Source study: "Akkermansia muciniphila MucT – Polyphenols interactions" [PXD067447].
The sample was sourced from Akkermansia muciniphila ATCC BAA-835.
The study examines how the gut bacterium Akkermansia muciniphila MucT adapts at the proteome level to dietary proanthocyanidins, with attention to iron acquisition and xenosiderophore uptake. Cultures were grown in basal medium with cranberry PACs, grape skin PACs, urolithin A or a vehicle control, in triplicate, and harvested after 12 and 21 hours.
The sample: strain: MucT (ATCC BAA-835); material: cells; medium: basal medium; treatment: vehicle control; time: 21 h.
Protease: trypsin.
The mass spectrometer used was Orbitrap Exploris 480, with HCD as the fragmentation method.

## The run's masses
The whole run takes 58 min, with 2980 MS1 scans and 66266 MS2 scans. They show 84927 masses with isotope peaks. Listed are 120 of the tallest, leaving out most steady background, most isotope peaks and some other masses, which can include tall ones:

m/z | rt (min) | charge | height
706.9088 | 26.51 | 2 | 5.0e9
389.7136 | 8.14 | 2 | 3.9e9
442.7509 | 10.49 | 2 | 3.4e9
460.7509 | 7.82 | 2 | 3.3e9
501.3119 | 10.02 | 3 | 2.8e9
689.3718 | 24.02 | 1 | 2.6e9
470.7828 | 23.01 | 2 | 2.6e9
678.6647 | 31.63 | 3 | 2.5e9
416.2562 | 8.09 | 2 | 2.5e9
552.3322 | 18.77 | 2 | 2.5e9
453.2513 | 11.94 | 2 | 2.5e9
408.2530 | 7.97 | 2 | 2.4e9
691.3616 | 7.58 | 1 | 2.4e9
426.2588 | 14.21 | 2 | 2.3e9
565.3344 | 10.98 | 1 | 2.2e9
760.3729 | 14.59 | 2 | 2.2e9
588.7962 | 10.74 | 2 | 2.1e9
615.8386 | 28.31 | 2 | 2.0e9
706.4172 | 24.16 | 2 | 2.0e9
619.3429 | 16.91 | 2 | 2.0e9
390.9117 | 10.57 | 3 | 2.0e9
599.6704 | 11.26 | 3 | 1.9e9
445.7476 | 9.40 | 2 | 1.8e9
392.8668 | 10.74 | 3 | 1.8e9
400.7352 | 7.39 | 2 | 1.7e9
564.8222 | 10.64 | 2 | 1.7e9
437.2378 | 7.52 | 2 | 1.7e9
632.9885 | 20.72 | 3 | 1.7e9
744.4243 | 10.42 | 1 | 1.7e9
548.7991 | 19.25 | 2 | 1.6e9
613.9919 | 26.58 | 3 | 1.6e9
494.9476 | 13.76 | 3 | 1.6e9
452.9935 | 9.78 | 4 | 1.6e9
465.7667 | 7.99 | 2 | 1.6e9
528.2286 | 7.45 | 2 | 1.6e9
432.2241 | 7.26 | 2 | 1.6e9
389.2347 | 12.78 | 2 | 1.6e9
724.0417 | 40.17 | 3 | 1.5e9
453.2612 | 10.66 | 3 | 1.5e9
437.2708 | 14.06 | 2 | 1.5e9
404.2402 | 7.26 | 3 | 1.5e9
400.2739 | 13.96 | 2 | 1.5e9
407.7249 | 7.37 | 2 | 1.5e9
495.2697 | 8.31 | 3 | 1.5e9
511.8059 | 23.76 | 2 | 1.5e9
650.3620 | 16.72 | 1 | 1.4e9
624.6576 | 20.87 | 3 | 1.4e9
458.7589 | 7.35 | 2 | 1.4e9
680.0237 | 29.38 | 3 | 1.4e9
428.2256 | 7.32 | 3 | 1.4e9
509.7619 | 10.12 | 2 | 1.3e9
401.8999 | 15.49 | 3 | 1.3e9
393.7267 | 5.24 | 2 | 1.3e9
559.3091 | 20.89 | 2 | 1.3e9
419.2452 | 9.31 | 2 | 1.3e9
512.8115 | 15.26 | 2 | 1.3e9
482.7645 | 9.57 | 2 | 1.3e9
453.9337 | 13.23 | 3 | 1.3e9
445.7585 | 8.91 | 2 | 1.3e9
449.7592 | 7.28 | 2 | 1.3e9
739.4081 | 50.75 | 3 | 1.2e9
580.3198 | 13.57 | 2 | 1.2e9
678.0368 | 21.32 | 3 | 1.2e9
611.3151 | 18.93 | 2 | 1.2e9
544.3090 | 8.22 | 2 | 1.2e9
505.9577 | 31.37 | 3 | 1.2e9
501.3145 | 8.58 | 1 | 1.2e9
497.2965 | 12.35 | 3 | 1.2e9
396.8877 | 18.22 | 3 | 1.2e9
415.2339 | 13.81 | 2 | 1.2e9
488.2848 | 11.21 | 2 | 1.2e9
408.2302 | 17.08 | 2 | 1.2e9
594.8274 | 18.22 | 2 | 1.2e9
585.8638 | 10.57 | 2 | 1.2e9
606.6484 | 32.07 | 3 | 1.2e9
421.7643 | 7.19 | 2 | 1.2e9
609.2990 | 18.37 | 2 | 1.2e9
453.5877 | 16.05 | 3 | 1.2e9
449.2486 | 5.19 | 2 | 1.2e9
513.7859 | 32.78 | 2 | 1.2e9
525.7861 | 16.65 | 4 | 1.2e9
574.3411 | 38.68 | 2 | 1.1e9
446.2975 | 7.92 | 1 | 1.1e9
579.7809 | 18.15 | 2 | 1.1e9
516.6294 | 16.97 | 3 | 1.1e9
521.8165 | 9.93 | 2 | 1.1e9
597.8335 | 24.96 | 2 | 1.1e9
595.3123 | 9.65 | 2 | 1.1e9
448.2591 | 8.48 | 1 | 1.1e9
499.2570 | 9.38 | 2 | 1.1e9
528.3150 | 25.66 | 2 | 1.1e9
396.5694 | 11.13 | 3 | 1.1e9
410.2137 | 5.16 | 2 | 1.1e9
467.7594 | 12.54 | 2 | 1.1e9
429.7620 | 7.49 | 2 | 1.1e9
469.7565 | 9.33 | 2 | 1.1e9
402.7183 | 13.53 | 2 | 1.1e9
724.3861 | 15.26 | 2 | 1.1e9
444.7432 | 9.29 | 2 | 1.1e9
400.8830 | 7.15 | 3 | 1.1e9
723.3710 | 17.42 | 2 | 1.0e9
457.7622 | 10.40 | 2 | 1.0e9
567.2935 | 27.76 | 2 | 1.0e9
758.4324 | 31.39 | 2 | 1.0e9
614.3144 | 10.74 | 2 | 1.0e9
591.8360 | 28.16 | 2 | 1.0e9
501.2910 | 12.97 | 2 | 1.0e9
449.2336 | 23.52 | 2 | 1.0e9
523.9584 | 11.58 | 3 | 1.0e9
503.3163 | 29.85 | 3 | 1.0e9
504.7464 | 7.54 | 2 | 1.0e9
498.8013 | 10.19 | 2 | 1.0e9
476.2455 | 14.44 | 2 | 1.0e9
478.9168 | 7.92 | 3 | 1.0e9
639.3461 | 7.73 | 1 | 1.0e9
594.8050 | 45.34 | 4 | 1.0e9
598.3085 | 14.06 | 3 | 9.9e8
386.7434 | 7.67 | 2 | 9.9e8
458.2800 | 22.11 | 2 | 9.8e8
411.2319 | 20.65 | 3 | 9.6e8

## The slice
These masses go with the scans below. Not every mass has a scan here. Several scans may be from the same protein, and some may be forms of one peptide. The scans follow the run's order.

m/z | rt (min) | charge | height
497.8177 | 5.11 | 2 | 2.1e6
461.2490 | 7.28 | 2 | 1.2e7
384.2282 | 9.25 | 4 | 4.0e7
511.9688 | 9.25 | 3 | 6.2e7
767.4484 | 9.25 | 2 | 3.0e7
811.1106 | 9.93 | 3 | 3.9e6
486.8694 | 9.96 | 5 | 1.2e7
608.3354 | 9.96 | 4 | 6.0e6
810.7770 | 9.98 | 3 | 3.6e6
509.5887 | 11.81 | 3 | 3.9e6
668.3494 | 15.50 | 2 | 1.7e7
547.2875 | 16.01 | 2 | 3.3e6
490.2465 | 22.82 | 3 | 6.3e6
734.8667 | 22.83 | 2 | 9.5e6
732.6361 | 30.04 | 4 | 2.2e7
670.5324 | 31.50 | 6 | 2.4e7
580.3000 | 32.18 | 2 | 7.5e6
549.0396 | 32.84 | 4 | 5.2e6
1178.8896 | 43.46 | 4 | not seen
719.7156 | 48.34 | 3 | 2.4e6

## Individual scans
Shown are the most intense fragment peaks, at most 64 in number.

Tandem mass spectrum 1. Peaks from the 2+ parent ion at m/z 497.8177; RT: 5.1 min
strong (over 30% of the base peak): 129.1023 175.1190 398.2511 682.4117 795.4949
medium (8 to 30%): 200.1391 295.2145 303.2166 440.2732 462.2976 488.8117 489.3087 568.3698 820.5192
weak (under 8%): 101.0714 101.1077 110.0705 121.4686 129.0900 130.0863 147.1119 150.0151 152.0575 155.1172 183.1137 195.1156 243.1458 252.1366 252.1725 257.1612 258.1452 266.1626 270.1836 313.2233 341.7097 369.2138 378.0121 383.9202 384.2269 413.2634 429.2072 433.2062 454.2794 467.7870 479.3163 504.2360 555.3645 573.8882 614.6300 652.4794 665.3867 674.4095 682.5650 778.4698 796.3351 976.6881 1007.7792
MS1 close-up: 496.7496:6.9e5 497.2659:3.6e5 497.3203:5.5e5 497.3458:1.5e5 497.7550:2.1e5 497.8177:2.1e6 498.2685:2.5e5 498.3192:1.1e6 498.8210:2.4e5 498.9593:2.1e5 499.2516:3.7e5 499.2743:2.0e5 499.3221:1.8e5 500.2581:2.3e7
Matched peaks: 175.1190 = y1+, 303.2166 = y2+, 440.2732 = y3+, 568.3698 = y4+, 682.4117 = y5+, 341.7097 = y5++, 795.4949 = y6+, 398.2511 = y6++, 462.2976 = y7++, 200.1391 = b2+, 313.2233 = b3+, 555.3645 = b5+, 820.5192 = b7+, 665.3867 = y5-NH3+, 778.4698 = y6-NH3+, 183.1137 = b2-NH3+, 295.2145 = b3-H2O+, 674.4095 = b6-H2O+, 488.8117 = parent-H2O++, 489.3087 = parent-NH3++, 243.1458 = int NK, 266.1626 = int KH, 101.1077 = Imm-K, 110.0705 = Imm-H
Leading candidate: AKINKHKR (confident)

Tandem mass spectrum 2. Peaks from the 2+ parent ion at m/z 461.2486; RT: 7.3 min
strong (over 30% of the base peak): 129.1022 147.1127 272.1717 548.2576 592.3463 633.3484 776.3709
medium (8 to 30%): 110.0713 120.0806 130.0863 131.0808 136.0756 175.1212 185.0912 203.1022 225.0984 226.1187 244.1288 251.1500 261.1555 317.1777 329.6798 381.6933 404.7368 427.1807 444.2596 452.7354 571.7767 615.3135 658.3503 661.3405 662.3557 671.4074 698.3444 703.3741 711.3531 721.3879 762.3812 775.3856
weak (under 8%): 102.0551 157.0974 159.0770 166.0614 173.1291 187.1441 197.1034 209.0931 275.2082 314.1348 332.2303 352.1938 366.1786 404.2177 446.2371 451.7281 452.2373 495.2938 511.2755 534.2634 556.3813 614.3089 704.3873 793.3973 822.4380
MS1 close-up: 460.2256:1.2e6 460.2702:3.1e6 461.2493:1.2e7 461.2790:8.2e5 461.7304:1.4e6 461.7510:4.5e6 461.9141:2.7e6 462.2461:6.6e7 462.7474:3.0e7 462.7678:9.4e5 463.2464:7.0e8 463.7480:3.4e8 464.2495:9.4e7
Matched peaks: 147.1127 = y1+, 261.1555 = y2+, 548.2576 = b4+, 661.3405 = b5+, 775.3856 = b6+, 129.1022 = y1-H2O+, 130.0863 = y1-NH3+, 244.1288 = y2-NH3+, 633.3484 = a5+, 452.7354 = parent-NH3++, 136.0756 = Imm-Y
Leading candidate: YRNNINK (probable)
Likely interfering peptide: TTEPYGKK [z=2] - 203.1022 = b2+, 275.2082 = y2+, 332.2303 = y3+, 495.2938 = y4+, 592.3463 = y5+, 721.3879 = y6+, 822.4380 = y7+

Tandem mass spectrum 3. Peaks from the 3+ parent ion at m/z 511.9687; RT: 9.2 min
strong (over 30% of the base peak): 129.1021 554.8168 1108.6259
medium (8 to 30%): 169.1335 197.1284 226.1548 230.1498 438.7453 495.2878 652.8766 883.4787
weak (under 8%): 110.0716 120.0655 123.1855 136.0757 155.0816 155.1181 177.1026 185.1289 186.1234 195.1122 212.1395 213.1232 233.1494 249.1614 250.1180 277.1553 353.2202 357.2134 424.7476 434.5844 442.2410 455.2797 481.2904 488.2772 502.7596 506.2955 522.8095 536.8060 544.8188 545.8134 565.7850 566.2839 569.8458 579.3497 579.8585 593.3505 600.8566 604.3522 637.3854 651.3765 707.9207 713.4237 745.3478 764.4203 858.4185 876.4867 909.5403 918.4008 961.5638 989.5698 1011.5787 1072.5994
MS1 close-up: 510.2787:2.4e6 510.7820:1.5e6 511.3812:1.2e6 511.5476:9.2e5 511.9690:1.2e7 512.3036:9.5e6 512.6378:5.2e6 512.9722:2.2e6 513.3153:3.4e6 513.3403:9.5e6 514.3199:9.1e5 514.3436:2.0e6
Matched peaks: 120.0655 = y1+, 233.1494 = y2+, 883.4787 = y7+, 442.2410 = y7++, 1011.5787 = y8+, 506.2955 = y8++, 1108.6259 = y9+, 554.8168 = y9++, 604.3522 = y10++, 652.8766 = y11++, 230.1498 = b2+, 569.8458 = b10++, 651.3765 = b11++, 707.9207 = b12++, 545.8134 = y9-H2O++, 212.1395 = b2-H2O+, 213.1232 = b2-NH3+, 713.4237 = int PKPRPH, 764.4203 = int PRPHYI, 110.0716 = Imm-H, 136.0757 = Imm-Y
Leading candidate: TKPVPKPRPHYIT (confident)

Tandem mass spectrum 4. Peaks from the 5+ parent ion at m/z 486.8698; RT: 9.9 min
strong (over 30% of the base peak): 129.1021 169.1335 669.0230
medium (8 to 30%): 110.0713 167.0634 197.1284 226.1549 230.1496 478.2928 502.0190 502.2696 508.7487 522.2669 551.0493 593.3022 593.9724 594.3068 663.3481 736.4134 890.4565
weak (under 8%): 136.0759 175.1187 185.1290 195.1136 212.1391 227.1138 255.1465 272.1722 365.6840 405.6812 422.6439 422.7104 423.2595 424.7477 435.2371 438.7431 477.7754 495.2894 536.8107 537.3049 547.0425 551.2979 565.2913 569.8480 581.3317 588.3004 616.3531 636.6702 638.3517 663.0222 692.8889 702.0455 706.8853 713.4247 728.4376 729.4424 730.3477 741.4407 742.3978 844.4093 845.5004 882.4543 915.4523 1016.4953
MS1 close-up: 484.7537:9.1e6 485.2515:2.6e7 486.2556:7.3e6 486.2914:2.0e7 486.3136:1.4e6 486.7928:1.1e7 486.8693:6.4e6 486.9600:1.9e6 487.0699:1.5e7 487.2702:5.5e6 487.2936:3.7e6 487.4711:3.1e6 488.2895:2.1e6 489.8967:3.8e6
Compared with scan 3, the neutral mass is about 896.43 Da heavier. Shared peaks include scan 3's b2+ and b10++. Moved by the same mass, divided by the ion's charge: that scan's y1+ to 1016.4953 (y9+ here), y7++ to 890.4565 (y15++ here).
Matched peaks: 175.1187 = y1+, 272.1722 = y2+, 435.2371 = y3+, 522.2669 = y4+, 593.3022 = y5+, 365.6840 = y6++, 844.4093 = y7+, 422.7104 = y7++, 915.4523 = y8+, 1016.4953 = y9+, 508.7487 = y9++, 565.2913 = y10++, 890.4565 = y15++, 593.9724 = y15+++, 636.6702 = y16+++, 669.0230 = y17+++, 702.0455 = y18+++, 230.1496 = b2+, 569.8480 = b10++, 255.1465 = y2-NH3+, 212.1391 = b2-H2O+, 713.4247 = int PKPRPH, 110.0713 = Imm-H, 136.0759 = Imm-Y, 594.3068 = y15+++ isotope
Leading candidate: TKPVPKPRPHYITANHASYPR (confident)

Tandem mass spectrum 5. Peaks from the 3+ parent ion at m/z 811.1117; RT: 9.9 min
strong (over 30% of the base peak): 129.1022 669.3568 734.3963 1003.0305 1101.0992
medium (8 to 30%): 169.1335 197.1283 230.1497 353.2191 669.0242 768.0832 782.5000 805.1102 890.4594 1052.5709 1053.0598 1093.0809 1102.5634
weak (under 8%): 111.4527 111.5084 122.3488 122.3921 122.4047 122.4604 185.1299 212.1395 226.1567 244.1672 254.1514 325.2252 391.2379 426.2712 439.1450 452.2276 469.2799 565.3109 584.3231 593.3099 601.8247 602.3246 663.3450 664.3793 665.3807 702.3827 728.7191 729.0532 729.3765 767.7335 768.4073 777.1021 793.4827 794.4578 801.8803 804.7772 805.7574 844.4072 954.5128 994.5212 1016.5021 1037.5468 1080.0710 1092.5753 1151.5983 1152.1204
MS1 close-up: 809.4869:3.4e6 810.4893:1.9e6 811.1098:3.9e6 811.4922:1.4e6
Matched peaks: 593.3099 = y5+, 844.4072 = y7+, 1016.5021 = y9+, 890.4594 = y15++, 954.5128 = y16++, 1003.0305 = y17++, 1052.5709 = y18++, 1101.0992 = y19++, 734.3963 = y19+++, 777.1021 = y20+++, 230.1497 = b2+, 426.2712 = b4+, 1080.0710 = b19++, 994.5212 = y17-NH3++, 1092.5753 = y19-NH3++, 212.1395 = b2-H2O+, 804.7772 = parent-H2O+++, 805.1102 = parent-NH3+++, 169.1335 = int PV-CO, 197.1283 = int PV, 226.1567 = int KP, 325.2252 = int KPV, 1093.0809 = y19-NH3++ isotope
Leading candidate: TKPVPKPRPHYITANHASYPR picked at isotope +1 (probable)

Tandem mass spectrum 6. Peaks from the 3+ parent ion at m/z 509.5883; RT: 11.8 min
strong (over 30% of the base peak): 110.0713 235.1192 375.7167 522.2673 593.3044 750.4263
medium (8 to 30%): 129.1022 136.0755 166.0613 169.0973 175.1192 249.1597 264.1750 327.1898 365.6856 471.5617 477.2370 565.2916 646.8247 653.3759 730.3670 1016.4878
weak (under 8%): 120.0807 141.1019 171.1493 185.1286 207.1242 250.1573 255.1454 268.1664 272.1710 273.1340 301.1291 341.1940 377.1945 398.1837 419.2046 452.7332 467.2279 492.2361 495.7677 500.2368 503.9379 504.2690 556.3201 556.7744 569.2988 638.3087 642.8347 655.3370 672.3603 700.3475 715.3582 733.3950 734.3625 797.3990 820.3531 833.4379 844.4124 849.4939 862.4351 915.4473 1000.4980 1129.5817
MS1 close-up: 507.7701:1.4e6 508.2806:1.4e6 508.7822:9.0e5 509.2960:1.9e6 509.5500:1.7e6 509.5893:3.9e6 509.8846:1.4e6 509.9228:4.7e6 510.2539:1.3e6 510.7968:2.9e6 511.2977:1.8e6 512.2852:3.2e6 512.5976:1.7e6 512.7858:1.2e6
Against scan 4, this peptide measures about 903.57 Da lighter. Shared peaks include scan 4's y2+, y4+, y5+, y6++, y7+, y8+, y9+ and y10++.
Matched peaks: 175.1192 = y1+, 272.1710 = y2+, 522.2673 = y4+, 593.3044 = y5+, 730.3670 = y6+, 365.6856 = y6++, 844.4124 = y7+, 915.4473 = y8+, 1016.4878 = y9+, 1129.5817 = y10+, 565.2916 = y10++, 377.1945 = y10+++, 646.8247 = y11++, 715.3582 = y12++, 477.2370 = y12+++, 235.1192 = b2+, 398.1837 = b3+, 797.3990 = b7+, 255.1454 = y2-NH3+, 500.2368 = y9-NH3++, 556.7744 = y10-NH3++, 638.3087 = y11-NH3++, 207.1242 = a2+, 273.1340 = int HY-CO, 301.1291 = int HY, 110.0713 = Imm-H, 136.0755 = Imm-Y
Leading candidate: PHYITANHASYPR (confident)

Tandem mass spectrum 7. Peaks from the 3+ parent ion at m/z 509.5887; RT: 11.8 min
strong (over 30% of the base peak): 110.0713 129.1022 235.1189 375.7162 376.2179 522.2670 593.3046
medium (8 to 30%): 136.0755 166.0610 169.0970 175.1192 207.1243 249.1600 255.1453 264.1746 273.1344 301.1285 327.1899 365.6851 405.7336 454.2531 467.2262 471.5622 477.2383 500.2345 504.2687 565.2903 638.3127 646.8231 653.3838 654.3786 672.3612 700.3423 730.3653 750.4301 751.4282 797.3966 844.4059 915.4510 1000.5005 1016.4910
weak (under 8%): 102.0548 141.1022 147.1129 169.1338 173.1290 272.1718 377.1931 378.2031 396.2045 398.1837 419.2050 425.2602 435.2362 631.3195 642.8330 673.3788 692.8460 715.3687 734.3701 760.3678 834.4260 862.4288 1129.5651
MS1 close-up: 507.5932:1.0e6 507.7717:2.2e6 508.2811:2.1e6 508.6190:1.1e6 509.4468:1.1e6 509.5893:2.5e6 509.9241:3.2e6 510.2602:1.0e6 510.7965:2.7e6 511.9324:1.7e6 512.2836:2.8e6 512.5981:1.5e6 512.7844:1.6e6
The same precursor as scan 6 and at about the same time. Shared peaks include that scan's y6++, y7+, y8+, y9+, y10+, y10++, y11++ and y12+++.
Matched peaks: 175.1192 = y1+, 272.1718 = y2+, 435.2362 = y3+, 522.2670 = y4+, 593.3046 = y5+, 730.3653 = y6+, 365.6851 = y6++, 844.4059 = y7+, 915.4510 = y8+, 1016.4910 = y9+, 1129.5651 = y10+, 565.2903 = y10++, 646.8231 = y11++, 477.2383 = y12+++, 235.1189 = b2+, 398.1837 = b3+, 797.3966 = b7+, 255.1453 = y2-NH3+, 500.2345 = y9-NH3++, 638.3127 = y11-NH3++, 207.1243 = a2+, 273.1344 = int HY-CO, 301.1285 = int HY, 378.2031 = int YIT, 110.0713 = Imm-H, 136.0755 = Imm-Y
Leading candidate: PHYITANHASYPR (confident)

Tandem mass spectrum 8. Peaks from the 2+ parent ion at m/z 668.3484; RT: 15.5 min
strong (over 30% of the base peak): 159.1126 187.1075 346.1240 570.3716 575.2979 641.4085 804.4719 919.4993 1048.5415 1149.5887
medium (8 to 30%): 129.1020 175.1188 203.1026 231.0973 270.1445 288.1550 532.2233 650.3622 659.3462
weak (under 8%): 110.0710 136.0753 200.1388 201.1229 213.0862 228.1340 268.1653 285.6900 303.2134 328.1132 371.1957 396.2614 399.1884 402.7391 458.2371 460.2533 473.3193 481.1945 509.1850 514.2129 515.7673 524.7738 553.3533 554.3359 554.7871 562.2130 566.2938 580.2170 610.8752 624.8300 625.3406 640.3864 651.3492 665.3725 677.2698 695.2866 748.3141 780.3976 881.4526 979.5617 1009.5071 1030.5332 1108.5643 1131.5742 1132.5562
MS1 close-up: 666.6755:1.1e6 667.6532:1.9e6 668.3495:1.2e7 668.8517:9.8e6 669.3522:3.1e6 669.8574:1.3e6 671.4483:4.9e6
Matched peaks: 175.1188 = y1+, 303.2134 = y2+, 473.3193 = y4+, 570.3716 = y5+, 641.4085 = y6+, 804.4719 = y7+, 402.7391 = y7++, 919.4993 = y8+, 460.2533 = y8++, 1048.5415 = y9+, 524.7738 = y9++, 1149.5887 = y10+, 575.2979 = y10++, 624.8300 = y11++, 187.1075 = b2+, 288.1550 = b3+, 532.2233 = b5+, 695.2866 = b6+, 1030.5332 = y9-H2O+, 515.7673 = y9-H2O++, 1131.5742 = y10-H2O+, 1132.5562 = y10-NH3+, 566.2938 = y10-H2O++, 270.1445 = b3-H2O+, 399.1884 = b4-H2O+, 514.2129 = b5-H2O+, 748.3141 = b7-H2O+, 159.1126 = a2+, 659.3462 = parent-H2O++, 201.1229 = int VT, 203.1026 = int TE-CO, 213.0862 = int TE-H2O, 231.0973 = int TE, 268.1653 = int PGI, 328.1132 = int TED-H2O, 346.1240 = int TED, 396.2614 = int PGIK, 509.1850 = int TEDY, 136.0753 = Imm-Y
Leading candidate: SVTEDYAPGIKR (confident)

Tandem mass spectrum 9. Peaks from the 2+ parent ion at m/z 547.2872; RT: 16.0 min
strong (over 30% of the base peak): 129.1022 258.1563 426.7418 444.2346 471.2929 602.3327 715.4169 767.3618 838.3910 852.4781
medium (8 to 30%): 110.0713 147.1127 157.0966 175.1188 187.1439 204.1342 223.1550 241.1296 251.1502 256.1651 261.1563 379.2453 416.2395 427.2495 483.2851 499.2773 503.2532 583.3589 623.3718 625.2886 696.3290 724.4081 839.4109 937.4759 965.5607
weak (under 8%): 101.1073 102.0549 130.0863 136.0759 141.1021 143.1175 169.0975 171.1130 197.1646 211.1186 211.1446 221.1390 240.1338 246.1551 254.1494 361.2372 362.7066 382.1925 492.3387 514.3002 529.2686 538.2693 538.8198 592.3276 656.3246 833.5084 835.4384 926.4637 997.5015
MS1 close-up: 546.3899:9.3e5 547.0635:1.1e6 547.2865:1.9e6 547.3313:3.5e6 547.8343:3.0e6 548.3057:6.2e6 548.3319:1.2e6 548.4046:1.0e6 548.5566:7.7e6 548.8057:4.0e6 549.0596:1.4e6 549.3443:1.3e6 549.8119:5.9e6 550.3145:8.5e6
Matched peaks: 175.1188 = y1+, 246.1551 = y2+, 538.2693 = y4+, 625.2886 = y5+, 696.3290 = y6+, 767.3618 = y7+, 838.3910 = y8+, 937.4759 = y9+, 157.0966 = b2+, 256.1651 = b3+, 129.1022 = a2+, 102.0549 = Imm-E, 136.0759 = Imm-Y
Leading candidate: GVVAAASYEAR (confident)
Likely interfering peptide: KIHIMPIGGK [z=2] - 147.1127 = y1+, 204.1342 = y2+, 261.1563 = y3+, 379.2453 = b3+, 471.2929 = y5+, 602.3327 = y6+, 623.3718 = b5+, 715.4169 = y7+, 833.5084 = b7+, 852.4781 = y8+, 965.5607 = y9+

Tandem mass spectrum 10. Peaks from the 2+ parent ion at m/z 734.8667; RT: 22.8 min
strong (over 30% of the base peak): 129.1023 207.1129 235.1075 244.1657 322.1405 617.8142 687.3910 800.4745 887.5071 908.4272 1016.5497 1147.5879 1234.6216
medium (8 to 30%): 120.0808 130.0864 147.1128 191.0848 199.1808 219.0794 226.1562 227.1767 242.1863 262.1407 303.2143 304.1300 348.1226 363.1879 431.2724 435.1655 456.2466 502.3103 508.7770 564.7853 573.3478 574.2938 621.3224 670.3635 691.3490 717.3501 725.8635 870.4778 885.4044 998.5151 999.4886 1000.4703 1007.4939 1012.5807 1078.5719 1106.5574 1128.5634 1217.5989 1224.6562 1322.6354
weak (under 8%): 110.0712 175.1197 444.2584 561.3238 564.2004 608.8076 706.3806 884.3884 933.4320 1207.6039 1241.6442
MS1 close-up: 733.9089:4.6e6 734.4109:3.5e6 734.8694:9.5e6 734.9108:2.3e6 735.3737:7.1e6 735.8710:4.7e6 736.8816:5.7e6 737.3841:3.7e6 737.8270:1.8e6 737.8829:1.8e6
Matched peaks: 147.1128 = y1+, 303.2143 = y2+, 431.2724 = y3+, 502.3103 = y4+, 573.3478 = y5+, 687.3910 = y6+, 800.4745 = y7+, 887.5071 = y8+, 444.2584 = y8++, 1016.5497 = y9+, 508.7770 = y9++, 1147.5879 = y10+, 574.2938 = y10++, 1234.6216 = y11+, 617.8142 = y11++, 691.3490 = y12++, 235.1075 = b2+, 322.1405 = b3+, 129.1023 = y1-H2O+, 130.0864 = y1-NH3+, 670.3635 = y6-NH3+, 870.4778 = y8-NH3+, 1217.5989 = y11-NH3+, 608.8076 = y11-H2O++, 304.1300 = b3-H2O+, 435.1655 = b4-H2O+, 207.1129 = a2+, 725.8635 = parent-H2O++, 191.0848 = int SM-CO, 219.0794 = int SM, 348.1226 = int SME, 120.0808 = Imm-F
Leading candidate: SFSMESLNAAQRK (confident)
Likely interfering peptide: RFPGYATDVVTDK [z=2] - 262.1407 = y2+, 363.1879 = y3+, 561.3238 = y5+, 908.4272 = b8+, 1007.4939 = b9+, 1106.5574 = b10+, 1207.6039 = b11+, 1322.6354 = b12+

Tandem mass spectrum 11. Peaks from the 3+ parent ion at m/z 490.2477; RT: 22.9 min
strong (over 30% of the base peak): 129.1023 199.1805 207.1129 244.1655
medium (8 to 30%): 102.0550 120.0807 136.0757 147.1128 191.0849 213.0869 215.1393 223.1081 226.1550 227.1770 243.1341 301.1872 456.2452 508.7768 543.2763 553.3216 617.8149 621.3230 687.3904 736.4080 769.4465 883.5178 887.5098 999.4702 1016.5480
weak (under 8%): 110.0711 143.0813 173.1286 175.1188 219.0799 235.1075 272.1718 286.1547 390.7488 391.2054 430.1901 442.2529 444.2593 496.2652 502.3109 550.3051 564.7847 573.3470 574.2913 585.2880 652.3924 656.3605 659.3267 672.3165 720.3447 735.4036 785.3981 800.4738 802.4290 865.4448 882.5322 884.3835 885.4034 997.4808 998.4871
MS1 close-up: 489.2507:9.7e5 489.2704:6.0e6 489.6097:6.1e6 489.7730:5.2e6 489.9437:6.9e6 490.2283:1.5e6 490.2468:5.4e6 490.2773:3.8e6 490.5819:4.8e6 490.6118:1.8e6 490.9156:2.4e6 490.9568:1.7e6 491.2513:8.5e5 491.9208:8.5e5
The same neutral mass as scan 10, in a different charge state and at about the same time. The peaks in common include that scan's y5+, y6+, y7+, y8+, y8++, y9+, y9++ and y11++.
Matched peaks: 147.1128 = y1+, 502.3109 = y4+, 573.3470 = y5+, 687.3904 = y6+, 800.4738 = y7+, 887.5098 = y8+, 444.2593 = y8++, 1016.5480 = y9+, 508.7768 = y9++, 617.8149 = y11++, 235.1075 = b2+, 129.1023 = y1-H2O+, 207.1129 = a2+, 102.0550 = Imm-E, 120.0807 = Imm-F
Leading candidate: SFSMESLNAAQRK (confident)

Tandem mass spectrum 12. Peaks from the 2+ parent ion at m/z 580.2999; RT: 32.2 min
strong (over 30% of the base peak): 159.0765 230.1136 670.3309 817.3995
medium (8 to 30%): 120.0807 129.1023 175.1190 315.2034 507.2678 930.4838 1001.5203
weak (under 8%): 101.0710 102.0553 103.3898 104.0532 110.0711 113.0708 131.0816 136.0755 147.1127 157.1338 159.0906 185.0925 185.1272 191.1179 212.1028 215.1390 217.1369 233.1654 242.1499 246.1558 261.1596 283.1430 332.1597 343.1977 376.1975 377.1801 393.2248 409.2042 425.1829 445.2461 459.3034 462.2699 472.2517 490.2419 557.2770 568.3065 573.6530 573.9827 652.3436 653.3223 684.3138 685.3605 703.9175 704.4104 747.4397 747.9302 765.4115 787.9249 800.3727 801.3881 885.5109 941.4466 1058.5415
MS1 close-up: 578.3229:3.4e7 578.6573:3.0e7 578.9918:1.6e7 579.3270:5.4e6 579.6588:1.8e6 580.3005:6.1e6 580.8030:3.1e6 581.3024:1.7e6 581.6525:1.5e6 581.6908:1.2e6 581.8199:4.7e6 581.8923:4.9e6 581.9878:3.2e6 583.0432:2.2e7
Matched peaks: 175.1190 = y1+, 246.1558 = y2+, 393.2248 = y3+, 507.2678 = y4+, 670.3309 = y5+, 817.3995 = y6+, 409.2042 = y6++, 930.4838 = y7+, 1001.5203 = y8+, 1058.5415 = y9+, 159.0765 = b2+, 230.1136 = b3+, 343.1977 = b4+, 376.1975 = y3-NH3+, 490.2419 = y4-NH3+, 800.3727 = y6-NH3+, 212.1028 = b3-H2O+, 472.2517 = b5-H2O+, 131.0816 = a2+, 315.2034 = a4+, 157.1338 = int AI-CO, 185.1272 = int AI, 233.1654 = int IF-CO, 242.1499 = int GAI, 261.1596 = int IF, 425.1829 = int FYN, 120.0807 = Imm-F, 136.0755 = Imm-Y
Leading candidate: TGAIFYNFAR (confident)

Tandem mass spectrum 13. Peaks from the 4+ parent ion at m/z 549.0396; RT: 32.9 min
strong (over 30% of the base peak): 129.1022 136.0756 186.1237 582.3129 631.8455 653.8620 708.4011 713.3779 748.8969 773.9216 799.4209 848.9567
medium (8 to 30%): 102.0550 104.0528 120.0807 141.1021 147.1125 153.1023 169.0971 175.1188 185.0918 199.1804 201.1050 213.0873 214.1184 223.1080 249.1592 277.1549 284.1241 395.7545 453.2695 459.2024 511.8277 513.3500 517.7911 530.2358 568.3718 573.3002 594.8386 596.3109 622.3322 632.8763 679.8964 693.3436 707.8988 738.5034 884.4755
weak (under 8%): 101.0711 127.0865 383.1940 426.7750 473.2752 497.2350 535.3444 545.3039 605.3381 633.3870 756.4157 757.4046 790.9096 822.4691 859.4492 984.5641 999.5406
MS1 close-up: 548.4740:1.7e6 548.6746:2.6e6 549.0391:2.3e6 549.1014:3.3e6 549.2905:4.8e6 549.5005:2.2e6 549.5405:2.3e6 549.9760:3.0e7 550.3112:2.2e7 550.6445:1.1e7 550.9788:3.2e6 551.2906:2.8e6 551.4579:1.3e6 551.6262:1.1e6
Matched peaks: 175.1188 = y1+, 395.7545 = y6++, 453.2695 = y7++, 517.7911 = y8++, 582.3129 = y9++, 631.8455 = y10++, 713.3779 = y11++, 748.8969 = y12++, 799.4209 = y13++, 848.9567 = y14++, 884.4755 = y15++, 622.3322 = y16+++, 214.1184 = b2+, 497.2350 = b5+, 790.9096 = y13-NH3++, 186.1237 = a2+, 141.1021 = int PA-CO, 169.0971 = int PA, 185.0918 = int DP-CO, 213.0873 = int DP, 284.1241 = int DPA, 383.1940 = int VDPA, 102.0550 = Imm-E, 120.0807 = Imm-F, 136.0756 = Imm-Y
Leading candidate: NVDPAVTAYVEEDRKLFAR (confident)

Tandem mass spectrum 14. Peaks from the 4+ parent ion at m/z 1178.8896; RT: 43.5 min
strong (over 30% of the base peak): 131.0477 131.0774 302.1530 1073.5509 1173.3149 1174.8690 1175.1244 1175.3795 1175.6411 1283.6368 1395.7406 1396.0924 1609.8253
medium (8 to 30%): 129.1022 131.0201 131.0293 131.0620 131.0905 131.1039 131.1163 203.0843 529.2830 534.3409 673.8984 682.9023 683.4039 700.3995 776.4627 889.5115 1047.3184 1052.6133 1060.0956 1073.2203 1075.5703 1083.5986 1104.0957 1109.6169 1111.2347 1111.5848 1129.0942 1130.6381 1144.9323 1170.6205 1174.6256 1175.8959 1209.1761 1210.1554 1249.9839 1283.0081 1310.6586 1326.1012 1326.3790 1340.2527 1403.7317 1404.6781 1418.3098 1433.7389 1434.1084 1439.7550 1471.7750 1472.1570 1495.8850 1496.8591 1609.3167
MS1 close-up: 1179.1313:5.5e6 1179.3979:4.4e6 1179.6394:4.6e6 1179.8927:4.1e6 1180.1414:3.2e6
Matched peaks: no assignments
Leading candidate: unidentified

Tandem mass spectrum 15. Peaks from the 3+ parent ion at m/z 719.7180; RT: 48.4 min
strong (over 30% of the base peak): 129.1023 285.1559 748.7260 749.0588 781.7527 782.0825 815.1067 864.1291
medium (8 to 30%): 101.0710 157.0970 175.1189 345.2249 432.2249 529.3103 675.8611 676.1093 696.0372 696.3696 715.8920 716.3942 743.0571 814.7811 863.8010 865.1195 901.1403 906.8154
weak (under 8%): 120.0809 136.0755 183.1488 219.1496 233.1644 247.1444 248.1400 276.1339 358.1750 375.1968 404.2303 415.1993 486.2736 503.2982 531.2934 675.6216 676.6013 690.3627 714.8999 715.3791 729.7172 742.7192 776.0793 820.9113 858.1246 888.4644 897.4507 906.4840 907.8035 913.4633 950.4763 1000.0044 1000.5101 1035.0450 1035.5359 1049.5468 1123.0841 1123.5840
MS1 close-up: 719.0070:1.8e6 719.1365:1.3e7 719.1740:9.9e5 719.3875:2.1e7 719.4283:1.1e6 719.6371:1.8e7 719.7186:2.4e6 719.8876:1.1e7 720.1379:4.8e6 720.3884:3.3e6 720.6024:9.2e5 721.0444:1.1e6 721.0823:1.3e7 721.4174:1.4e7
Matched peaks: 175.1189 = y1+, 375.1968 = y3+, 897.4507 = y9+, 820.9113 = y15++, 358.1750 = y3-NH3+, 233.1644 = a2+, 120.0809 = Imm-F
Leading candidate: FIAALPIEAFWGVGHATAER picked at isotope +1 (unlikely); or MTRIQLFYSRAYPGNALR (unlikely)

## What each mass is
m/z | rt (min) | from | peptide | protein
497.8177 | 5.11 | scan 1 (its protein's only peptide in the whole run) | AKINKHKR | AURKAIP1/COX24 domain-containing protein (B2UR49) (rests on one peptide)
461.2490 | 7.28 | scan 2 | YRNNINK | D-ribose pyranase (B2UPT8)
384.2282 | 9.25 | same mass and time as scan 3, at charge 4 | TKPVPKPRPHYIT | Lipoprotein (A0AAX0WNF6)
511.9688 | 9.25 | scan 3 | TKPVPKPRPHYIT | Lipoprotein (A0AAX0WNF6)
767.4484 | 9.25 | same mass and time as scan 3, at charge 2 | TKPVPKPRPHYIT | Lipoprotein (A0AAX0WNF6)
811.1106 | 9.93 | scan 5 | TKPVPKPRPHYITANHASYPR picked at isotope +1 | Lipoprotein (A0AAX0WNF6)
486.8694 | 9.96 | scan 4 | TKPVPKPRPHYITANHASYPR | Lipoprotein (A0AAX0WNF6)
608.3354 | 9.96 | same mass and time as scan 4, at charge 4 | TKPVPKPRPHYITANHASYPR | Lipoprotein (A0AAX0WNF6)
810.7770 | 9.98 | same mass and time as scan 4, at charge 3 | TKPVPKPRPHYITANHASYPR | Lipoprotein (A0AAX0WNF6)
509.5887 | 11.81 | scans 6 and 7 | PHYITANHASYPR | Lipoprotein (A0AAX0WNF6)
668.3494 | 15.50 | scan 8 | SVTEDYAPGIKR | D-ribose pyranase (B2UPT8)
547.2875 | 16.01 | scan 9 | GVVAAASYEAR | dinB
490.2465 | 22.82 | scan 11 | SFSMESLNAAQRK | DNA 3'-5' helicase (B2UQR8)
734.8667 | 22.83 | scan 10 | SFSMESLNAAQRK | DNA 3'-5' helicase (B2UQR8)
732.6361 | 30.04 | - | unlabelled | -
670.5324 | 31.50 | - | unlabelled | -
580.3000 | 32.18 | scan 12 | TGAIFYNFAR | dinB
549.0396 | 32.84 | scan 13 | NVDPAVTAYVEEDRKLFAR | Uncharacterized protein (A0AAX0WMX5)
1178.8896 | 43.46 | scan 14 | unlabelled | -
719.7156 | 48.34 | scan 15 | FIAALPIEAFWGVGHATAER picked at isotope +1 (only a guess) | dinB, if the peptide is right

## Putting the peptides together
- Scans 2 and 8: 2 peptides of D-ribose pyranase (Amuc_2159, B2UPT8). These scans cover residues 97-115 of its 266 residues.
- Scans 3, 4, 5, 6 and 7: 3 peptides of Lipoprotein (CXT95_01735, A0AAX0WNF6). These scans cover residues 53-73 of its 78 residues.
- Scans 9 and 12: 2 peptides of DNA polymerase IV (dinB, B2UKN1). These scans cover residues 40-50 and 219-228 of its 359 residues. Scan 15 may belong here too.